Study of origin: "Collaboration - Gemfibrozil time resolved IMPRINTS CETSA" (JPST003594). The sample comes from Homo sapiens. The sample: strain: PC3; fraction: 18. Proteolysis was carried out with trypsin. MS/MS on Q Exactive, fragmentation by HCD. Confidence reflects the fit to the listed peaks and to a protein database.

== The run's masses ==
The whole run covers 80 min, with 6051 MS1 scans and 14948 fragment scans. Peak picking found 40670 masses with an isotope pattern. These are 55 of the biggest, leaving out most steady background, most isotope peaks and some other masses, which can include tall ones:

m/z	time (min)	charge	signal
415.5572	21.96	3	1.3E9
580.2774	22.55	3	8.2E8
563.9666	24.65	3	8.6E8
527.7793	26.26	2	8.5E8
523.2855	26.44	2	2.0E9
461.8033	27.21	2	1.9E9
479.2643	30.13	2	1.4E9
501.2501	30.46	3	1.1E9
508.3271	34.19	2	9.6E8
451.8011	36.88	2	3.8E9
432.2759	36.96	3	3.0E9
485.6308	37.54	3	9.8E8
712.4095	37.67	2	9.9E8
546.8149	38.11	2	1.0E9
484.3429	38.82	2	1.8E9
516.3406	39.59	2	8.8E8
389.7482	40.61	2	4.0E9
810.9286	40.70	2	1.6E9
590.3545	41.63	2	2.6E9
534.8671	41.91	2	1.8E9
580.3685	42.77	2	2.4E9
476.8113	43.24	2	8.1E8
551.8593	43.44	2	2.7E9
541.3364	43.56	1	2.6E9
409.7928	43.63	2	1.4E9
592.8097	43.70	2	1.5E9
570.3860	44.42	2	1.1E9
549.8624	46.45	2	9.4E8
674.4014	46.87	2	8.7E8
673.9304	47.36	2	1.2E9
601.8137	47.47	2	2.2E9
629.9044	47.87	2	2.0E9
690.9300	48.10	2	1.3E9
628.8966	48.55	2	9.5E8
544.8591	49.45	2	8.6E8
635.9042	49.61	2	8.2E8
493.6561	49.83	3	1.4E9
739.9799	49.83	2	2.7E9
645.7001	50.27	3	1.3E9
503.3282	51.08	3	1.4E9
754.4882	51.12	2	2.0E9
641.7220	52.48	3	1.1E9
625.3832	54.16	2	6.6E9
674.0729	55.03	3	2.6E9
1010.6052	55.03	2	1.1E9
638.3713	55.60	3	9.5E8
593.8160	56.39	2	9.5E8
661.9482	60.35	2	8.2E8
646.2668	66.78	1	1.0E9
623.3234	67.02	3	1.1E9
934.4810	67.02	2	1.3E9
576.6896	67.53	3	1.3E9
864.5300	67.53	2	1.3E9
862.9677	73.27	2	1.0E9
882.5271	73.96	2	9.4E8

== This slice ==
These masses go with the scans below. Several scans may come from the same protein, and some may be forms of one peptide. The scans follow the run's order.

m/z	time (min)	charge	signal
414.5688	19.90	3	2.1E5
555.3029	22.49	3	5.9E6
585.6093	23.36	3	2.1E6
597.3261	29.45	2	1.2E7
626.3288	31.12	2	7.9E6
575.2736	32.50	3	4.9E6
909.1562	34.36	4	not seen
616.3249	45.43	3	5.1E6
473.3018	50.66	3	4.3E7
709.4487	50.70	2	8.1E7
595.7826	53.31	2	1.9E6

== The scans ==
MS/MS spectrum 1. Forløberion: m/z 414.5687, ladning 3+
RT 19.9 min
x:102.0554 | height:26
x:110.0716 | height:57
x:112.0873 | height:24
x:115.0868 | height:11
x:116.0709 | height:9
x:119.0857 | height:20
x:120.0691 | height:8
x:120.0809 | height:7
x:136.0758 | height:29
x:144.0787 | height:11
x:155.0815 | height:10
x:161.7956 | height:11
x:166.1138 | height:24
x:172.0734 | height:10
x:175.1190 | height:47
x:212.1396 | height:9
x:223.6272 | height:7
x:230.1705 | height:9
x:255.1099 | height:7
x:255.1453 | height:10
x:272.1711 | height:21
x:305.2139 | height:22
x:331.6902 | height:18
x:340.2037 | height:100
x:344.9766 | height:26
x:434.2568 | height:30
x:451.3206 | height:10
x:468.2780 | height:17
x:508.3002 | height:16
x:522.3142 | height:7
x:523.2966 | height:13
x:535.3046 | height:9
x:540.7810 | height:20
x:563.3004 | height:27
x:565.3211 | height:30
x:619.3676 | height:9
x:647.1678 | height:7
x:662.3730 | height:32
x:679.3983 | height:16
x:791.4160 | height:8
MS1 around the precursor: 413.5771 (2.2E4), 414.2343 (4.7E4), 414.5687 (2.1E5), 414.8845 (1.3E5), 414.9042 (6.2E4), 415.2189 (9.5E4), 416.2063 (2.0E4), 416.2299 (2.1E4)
What each peak is: y1 175.1190 | y2 272.1711 | y6 679.3983 | y6^2 340.2037 | b1 434.2568 | b2 563.3004 | y2-NH3 255.1453 | y4-NH3 508.3002 | y5-NH3 565.3211 | y6-NH3 662.3730 | y6-NH3^2 331.6902 | y7-NH3 791.4160 | a2 535.3046 | internal-PG 155.0815 | immonium E 102.0554 | immonium R-NH3 112.0873 | tag ion 305.2139
Peptide: [+304.2071]-EEPGPRPR 98%
Source protein: Protein phosphatase Slingshot homolog 3 (SSH3, Q8TE77)

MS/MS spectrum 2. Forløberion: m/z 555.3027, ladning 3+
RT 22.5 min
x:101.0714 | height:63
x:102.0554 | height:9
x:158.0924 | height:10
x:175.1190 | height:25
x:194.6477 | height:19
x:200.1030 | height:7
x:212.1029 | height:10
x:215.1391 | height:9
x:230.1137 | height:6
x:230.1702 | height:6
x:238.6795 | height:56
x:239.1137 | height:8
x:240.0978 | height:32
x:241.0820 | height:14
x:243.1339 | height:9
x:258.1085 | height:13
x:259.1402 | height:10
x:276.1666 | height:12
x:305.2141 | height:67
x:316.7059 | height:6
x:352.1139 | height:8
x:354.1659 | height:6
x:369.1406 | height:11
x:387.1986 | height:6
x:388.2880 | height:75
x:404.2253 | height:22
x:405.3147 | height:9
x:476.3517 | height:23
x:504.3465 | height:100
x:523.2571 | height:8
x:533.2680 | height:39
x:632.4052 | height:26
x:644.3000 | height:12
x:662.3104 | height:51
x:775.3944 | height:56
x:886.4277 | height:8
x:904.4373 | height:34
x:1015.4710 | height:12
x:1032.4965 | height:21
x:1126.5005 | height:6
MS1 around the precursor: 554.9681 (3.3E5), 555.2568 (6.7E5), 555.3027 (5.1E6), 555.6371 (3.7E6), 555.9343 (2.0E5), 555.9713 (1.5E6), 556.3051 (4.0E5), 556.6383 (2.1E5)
What each peak is: y1 175.1190 | y2 276.1666 | y3 404.2253 | y4 533.2680 | y5 662.3104 | y6 775.3944 | y7 904.4373 | y8 1032.4965 | b2 504.3465 | b3 632.4052 | b3^2 316.7059 | y1-NH3 158.0924 | y2-NH3 259.1402 | y3-NH3 387.1986 | y5-H2O 644.3000 | y7-H2O 886.4277 | y8-NH3 1015.4710 | a1 405.3147 | a2 476.3517 | internal-AQ 200.1030 | internal-QT-H2O 212.1029 | internal-EL-CO 215.1391 | internal-QT 230.1137 | internal-QE-H2O 240.0978 | internal-EL 243.1339 | internal-QE 258.1085 | immonium Q 101.0714 | immonium E 102.0554 | tag ion 305.2141
Peptide: [+304.2071]-KAQQELEEQTR 50%; K[+304.2071]AQQELEEQTR 50%
Source protein: Moesin (MSN, P26038)

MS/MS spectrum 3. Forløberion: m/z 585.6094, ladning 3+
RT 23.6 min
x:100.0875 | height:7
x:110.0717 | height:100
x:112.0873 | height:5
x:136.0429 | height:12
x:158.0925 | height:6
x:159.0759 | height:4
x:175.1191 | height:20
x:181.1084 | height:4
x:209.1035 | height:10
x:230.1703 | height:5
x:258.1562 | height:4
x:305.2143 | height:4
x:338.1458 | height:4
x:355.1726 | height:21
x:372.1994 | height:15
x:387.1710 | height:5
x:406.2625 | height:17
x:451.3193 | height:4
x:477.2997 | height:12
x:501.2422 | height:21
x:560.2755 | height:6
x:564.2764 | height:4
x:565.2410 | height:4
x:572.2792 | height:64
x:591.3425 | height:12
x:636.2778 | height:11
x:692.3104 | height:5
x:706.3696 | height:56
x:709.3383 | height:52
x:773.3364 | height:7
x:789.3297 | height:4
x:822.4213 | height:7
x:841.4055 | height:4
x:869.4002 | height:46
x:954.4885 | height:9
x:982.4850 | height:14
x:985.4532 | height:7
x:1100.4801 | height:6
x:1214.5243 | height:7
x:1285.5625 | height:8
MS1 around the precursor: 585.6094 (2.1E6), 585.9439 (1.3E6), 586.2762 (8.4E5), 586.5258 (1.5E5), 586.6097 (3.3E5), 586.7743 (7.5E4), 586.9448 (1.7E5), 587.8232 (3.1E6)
What each peak is: y1 175.1191 | y4 565.2410 | y5 636.2778 | y6 773.3364 | y6^2 387.1710 | b1 406.2625 | b2 477.2997 | b3 591.3425 | b4 706.3696 | b5 869.4002 | b6 982.4850 | b7^2 560.2755 | y1-NH3 158.0925 | y2-CH4SO 258.1562 | y3-CH4SO 372.1994 | y4-CH4SO 501.2422 | y5-CH4SO 572.2792 | y6-CH4SO 709.3383 | y6-CH4SO^2 355.1726 | y7-CH4SO 822.4213 | y8-CH4SO 985.4532 | y9-CH4SO 1100.4801 | y10-CH4SO 1214.5243 | y11-CH4SO 1285.5625 | a5 841.4055 | a6 954.4885 | prec-CH4SO^3 564.2764 | internal-HA-CO 181.1084 | internal-HA 209.1035 | internal-HAE 338.1458 | immonium H 110.0717 | immonium R-NH3 112.0873 | tag ion 305.2143
Peptide: [+304.2071]-TANDM[+31.9898]IHAENM[+15.9949]R 90%
Source protein: Moesin (MSN, P26038)

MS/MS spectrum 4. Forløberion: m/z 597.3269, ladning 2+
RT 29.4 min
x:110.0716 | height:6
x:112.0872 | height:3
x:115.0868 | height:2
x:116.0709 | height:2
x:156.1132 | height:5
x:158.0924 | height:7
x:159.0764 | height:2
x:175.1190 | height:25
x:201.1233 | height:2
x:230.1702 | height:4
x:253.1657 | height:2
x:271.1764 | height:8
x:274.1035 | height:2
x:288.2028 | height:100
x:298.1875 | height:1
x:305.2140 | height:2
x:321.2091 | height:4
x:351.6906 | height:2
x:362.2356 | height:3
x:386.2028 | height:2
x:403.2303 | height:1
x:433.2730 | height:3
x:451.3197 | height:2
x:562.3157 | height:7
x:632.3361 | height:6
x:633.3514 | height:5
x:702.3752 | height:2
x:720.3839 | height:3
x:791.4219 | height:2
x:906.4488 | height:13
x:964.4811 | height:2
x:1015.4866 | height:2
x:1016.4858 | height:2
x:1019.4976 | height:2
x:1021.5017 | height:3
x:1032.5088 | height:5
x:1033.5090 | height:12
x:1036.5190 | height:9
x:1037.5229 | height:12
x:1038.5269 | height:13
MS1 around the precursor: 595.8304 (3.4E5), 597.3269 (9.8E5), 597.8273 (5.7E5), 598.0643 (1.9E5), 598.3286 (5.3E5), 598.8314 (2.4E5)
What each peak is: y1 175.1190 | y2 288.2028 | y3 403.2303 | y6 632.3361 | b1 362.2356 | b2 433.2730 | b3 562.3157 | b4 633.3514 | b5 720.3839 | b6 791.4219 | b7 906.4488 | y1-NH3 158.0924 | y2-NH3 271.1764 | y3-NH3 386.2028 | b5-H2O 702.3752 | internal-AS 159.0764 | internal-SAD 274.1035 | immonium R-NH3 112.0872 | tag ion 305.2140
Peptide: [+304.2071]-GAEASADLR 99%
Source protein: Moesin (MSN, P26038)

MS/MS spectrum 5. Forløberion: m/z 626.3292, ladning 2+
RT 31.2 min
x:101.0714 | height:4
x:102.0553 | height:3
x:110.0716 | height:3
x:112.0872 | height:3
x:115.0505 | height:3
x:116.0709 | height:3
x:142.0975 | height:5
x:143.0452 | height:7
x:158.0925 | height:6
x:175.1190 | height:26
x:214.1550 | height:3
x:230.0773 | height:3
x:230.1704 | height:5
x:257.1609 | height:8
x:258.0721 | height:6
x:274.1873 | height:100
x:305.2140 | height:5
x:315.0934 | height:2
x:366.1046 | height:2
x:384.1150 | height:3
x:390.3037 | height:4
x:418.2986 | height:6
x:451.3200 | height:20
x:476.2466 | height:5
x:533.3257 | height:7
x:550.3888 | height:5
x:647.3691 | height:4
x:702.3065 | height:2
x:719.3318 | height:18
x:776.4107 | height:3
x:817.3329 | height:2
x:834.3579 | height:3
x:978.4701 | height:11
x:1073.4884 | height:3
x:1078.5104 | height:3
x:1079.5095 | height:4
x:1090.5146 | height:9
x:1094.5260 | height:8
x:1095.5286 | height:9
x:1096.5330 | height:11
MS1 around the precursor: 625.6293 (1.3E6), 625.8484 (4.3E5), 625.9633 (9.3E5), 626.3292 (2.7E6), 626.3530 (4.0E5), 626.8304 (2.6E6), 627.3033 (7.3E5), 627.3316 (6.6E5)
What each peak is: y1 175.1190 | y2 274.1873 | y4 476.2466 | y6 719.3318 | y7 834.3579 | b1 418.2986 | b2 533.3257 | b3 647.3691 | b4 776.4107 | b6 978.4701 | y1-NH3 158.0925 | y2-NH3 257.1609 | y6-NH3 702.3065 | y7-NH3 817.3329 | a1 390.3037 | internal-DN 230.0773 | immonium E 102.0553 | immonium R-NH3 112.0872 | tag ion 305.2140
Peptide: [+304.2071]-IDNESDVR 99%
Source protein: Disks large-associated protein 5 (DLGAP5, Q15398)

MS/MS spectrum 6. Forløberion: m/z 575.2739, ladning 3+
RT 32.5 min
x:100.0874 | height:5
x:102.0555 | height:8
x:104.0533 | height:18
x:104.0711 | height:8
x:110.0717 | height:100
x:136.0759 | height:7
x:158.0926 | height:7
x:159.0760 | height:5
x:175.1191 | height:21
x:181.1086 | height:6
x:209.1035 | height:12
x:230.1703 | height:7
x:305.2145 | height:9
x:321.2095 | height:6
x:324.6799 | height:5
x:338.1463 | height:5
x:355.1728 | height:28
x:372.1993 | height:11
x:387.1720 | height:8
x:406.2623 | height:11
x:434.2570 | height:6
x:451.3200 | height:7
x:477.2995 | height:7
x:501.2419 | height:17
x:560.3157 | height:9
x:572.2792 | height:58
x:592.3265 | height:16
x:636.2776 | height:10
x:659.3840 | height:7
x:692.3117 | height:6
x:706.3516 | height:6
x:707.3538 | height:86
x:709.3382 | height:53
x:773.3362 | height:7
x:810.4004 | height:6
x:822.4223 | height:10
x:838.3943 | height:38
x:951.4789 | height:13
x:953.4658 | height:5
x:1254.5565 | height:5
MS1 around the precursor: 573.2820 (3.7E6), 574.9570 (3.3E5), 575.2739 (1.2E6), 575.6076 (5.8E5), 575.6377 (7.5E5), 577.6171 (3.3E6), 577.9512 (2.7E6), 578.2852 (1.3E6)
Compared with scan 3, this peptide measures about 31.01 Da lighter. Recurring here: scan 3's b1, b2, y1, y5, y6 and y6^2. Shifted by that mass: that scan's b5 to 838.3943, b6 to 951.4789.
What each peak is: y1 175.1191 | y5 636.2776 | y6 773.3362 | y6^2 387.1720 | b1 406.2623 | b2 477.2995 | b3 592.3265 | b4 707.3538 | b5 838.3943 | b6 951.4789 | y1-NH3 158.0926 | y3-CH4SO 372.1993 | y4-CH4SO 501.2419 | y5-CH4SO 572.2792 | y6-CH4SO 709.3382 | y6-CH4SO^2 355.1728 | y7-CH4SO 822.4223 | y8-CH4SO 953.4658 | y11-CH4SO 1254.5565 | a5 810.4004 | internal-HA-CO 181.1086 | internal-HA 209.1035 | internal-HAE 338.1463 | immonium E 102.0555 | immonium M 104.0533 | immonium H 110.0717 | tag ion 305.2145
Peptide: [+304.2071]-TAN[+0.9840]DMIHAENM[+15.9949]R 99%
Source protein: Moesin (MSN, P26038)

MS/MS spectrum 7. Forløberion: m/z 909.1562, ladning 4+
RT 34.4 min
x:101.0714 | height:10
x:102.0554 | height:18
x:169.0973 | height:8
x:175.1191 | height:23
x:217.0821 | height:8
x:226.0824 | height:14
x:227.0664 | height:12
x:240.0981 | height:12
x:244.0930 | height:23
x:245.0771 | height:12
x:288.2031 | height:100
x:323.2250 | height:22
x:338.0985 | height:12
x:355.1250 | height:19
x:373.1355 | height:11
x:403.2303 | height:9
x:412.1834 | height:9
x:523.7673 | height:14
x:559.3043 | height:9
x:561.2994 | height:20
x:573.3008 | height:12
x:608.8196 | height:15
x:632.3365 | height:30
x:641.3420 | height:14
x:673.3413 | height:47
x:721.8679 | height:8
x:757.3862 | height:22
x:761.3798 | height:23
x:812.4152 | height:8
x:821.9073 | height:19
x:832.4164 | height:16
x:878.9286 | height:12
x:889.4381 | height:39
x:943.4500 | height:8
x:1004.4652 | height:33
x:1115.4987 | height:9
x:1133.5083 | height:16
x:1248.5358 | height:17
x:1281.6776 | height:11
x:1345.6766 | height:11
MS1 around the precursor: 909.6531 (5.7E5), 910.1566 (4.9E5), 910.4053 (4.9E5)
Against scan 4, this peptide measures about 2439.96 Da heavier. The peaks in common include that scan's y1, y2, y3 and y6.
What each peak is: y1 175.1191 | y2 288.2031 | y3 403.2303 | y5 561.2994 | y6 632.3365 | y7 761.3798 | y8 832.4164 | y9 889.4381 | y10 1004.4652 | y11 1133.5083 | y12 1248.5358 | b5 812.4152 | b7^2 523.7673 | b8^2 573.3008 | b9^2 608.8196 | b10 1345.6766 | b10^2 673.3413 | b11^2 721.8679 | b12^2 757.3862 | b13^2 821.9073 | b14^2 878.9286 | b15^2 943.4500 | y11-H2O 1115.4987 | b10-CH4SO 1281.6776 | internal-PA 169.0973 | internal-DE-CO 217.0821 | internal-EN-H2O 226.0824 | internal-DE-H2O 227.0664 | internal-EN 244.0930 | internal-DE 245.0771 | internal-ENE-H2O 355.1250 | internal-ENE 373.1355 | internal-PAEN 412.1834 | immonium Q 101.0714 | immonium E 102.0554
Peptide: [+304.2071]-TAM[+15.9949]STPHVAEPAENEQDEQDEN[+0.9840]GAEASADLR 99%
Source protein: Moesin (MSN, P26038)

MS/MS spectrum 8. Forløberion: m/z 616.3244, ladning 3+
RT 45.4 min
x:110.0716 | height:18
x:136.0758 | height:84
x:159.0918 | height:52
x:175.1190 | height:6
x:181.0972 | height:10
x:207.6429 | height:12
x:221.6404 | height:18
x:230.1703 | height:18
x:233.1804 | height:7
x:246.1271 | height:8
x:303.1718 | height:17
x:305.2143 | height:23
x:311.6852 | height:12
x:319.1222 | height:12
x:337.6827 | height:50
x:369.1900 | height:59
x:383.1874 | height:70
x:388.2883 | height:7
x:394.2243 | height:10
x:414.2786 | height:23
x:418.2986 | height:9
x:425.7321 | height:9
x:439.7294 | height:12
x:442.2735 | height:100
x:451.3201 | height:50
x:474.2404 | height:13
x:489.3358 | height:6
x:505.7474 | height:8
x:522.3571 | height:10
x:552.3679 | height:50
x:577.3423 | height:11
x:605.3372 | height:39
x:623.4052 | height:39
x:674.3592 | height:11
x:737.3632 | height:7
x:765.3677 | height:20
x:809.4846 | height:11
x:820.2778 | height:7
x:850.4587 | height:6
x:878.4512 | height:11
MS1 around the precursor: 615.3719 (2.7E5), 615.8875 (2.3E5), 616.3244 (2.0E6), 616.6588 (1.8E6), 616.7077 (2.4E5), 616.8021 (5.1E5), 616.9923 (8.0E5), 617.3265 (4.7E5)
What each peak is: y1 451.3201 | y2 552.3679 | y3 623.4052 | y4 809.4846 | b1 442.2735 | b1^2 221.6404 | b2 605.3372 | b2^2 303.1718 | b3 765.3677 | b3^2 383.1874 | b4 878.4512 | b4^2 439.7294 | a1 414.2786 | a2 577.3423 | a4 850.4587 | immonium H 110.0716 | immonium Y 136.0758 | immonium W 159.0918 | tag ion 305.2143
Peptide: [+304.2071]-HYC[+57.0215]LC[+57.0215]WATK[+304.2071] 99%
Source protein: Leucine carboxyl methyltransferase 1 (LCMT1, Q9UIC8)

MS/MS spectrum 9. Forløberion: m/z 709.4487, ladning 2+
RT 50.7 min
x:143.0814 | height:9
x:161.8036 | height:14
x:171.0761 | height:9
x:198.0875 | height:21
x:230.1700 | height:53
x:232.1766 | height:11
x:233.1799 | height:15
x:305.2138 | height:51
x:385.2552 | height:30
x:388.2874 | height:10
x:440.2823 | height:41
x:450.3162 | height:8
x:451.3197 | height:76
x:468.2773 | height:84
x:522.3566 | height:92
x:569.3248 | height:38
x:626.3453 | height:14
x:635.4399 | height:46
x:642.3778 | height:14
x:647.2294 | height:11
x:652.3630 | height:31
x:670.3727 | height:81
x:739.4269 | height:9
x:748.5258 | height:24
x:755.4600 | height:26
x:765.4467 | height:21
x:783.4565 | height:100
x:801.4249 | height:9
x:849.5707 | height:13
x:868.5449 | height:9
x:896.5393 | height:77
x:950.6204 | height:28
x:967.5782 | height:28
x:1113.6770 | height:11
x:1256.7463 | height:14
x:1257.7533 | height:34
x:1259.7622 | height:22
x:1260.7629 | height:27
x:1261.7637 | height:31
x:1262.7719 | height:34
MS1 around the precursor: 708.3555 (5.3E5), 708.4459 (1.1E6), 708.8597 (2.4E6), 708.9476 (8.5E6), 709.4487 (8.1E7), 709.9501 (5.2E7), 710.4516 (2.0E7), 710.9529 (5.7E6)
What each peak is: y1 451.3197 | y2 522.3566 | y3 635.4399 | y4 748.5258 | y5 849.5707 | y6 950.6204 | b1 468.2773 | b2 569.3248 | b3 670.3727 | b4 783.4565 | b5 896.5393 | b6 967.5782 | b3-H2O 652.3630 | b4-H2O 765.4467 | a1 440.2823 | a3 642.3778 | a4 755.4600 | a5 868.5449 | tag ion 305.2138
Peptide: [+304.2071]-YTTLIAK[+304.2071] 99%
Source protein: Testin (TES, Q9UGI8)

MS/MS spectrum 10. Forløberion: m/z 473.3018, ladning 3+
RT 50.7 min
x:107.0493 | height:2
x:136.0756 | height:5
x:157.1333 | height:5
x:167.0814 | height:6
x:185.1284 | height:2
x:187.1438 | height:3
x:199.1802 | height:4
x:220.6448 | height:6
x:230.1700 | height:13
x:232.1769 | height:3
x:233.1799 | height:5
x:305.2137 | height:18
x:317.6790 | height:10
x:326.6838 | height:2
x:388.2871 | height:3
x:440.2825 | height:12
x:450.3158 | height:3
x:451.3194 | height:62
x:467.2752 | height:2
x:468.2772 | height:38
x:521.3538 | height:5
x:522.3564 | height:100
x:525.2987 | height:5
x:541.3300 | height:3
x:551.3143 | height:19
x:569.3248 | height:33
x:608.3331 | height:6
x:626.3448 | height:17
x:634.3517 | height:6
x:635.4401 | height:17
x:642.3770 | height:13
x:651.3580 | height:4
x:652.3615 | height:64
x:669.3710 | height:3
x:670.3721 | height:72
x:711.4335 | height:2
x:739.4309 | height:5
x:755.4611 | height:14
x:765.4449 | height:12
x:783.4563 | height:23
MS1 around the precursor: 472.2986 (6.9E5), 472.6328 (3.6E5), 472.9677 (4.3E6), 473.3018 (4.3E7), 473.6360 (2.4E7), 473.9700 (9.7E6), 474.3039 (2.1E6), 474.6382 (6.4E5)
The same neutral mass as scan 9, at another charge and at about the same time. Recurring here: that scan's b1, b2, b3, b4, y1, y2 and y3.
What each peak is: y1 451.3194 | y2 522.3564 | y3 635.4401 | b1 468.2772 | b2 569.3248 | b3 670.3721 | b4 783.4563 | b2-H2O 551.3143 | b3-H2O 652.3615 | b4-H2O 765.4449 | a1 440.2825 | a2 541.3300 | a3 642.3770 | a4 755.4611 | internal-IA-CO 157.1333 | internal-IA 185.1284 | immonium Y 136.0756 | tag ion 305.2137
Peptide: [+304.2071]-YTTLIAK[+304.2071] 99%
Source protein: Testin (TES, Q9UGI8)

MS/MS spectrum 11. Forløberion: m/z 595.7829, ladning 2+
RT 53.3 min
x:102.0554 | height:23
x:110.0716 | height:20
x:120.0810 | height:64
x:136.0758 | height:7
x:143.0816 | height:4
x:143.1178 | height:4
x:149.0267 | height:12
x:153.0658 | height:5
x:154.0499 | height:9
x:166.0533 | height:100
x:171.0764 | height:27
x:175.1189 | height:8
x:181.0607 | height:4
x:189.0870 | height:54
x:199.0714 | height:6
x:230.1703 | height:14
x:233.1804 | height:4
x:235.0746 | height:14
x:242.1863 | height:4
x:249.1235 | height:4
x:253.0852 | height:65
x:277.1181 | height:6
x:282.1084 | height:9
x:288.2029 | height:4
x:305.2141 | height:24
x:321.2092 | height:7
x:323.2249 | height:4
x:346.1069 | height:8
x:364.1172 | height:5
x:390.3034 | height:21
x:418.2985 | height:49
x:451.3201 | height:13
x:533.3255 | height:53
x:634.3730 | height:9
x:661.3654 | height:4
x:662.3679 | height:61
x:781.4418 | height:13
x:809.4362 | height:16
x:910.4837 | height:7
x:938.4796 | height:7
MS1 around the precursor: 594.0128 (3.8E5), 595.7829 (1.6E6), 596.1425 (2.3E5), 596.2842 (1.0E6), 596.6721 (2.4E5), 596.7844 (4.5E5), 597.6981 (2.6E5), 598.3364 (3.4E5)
What each peak is: y1 166.0533 | y2 253.0852 | b1 418.2985 | b2 533.3255 | b3 662.3679 | b4 809.4362 | b5 938.4796 | y2-CH4SO 189.0870 | y2-H2O 235.0746 | y3-H2O 364.1172 | a1 390.3034 | a3 634.3730 | a4 781.4418 | a5 910.4837 | internal-EF-CO 249.1235 | internal-EF 277.1181 | immonium E 102.0554 | immonium F 120.0810 | tag ion 305.2141
Peptide: [+304.2071]-IDEFESM[+15.9949] 99%
Source protein: Moesin (MSN, P26038) (or a close relative)

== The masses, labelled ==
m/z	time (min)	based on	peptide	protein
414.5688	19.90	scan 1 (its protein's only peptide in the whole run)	[+304.2071]-EEPGPRPR	SSH3 (rests on one peptide)
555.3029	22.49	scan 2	[+304.2071]-KAQQELEEQTR (site uncertain)	MSN
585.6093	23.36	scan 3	[+304.2071]-TANDM[+31.9898]IHAENM[+15.9949]R	MSN
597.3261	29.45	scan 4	[+304.2071]-GAEASADLR	MSN
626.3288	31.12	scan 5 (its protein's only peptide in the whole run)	[+304.2071]-IDNESDVR	DLGAP5 (rests on one peptide)
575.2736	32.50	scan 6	[+304.2071]-TAN[+0.9840]DMIHAENM[+15.9949]R	MSN
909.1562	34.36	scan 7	[+304.2071]-TAM[+15.9949]STPHVAEPAENEQDEQDEN[+0.9840]GAEASADLR	MSN
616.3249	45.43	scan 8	[+304.2071]-HYC[+57.0215]LC[+57.0215]WATK[+304.2071]	LCMT1
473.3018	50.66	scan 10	[+304.2071]-YTTLIAK[+304.2071]	TES
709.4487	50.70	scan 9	[+304.2071]-YTTLIAK[+304.2071]	TES
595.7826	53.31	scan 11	[+304.2071]-IDEFESM[+15.9949]	MSN (or a close relative)

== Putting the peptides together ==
- Scans 2, 3, 4, 6, 7 and 11: 5 peptides of Moesin (MSN, P26038). These scans cover residues 360-370, 465-495, 539-550 and 571-577 of its 577 residues. 1 of the peptides could also come from a close relative.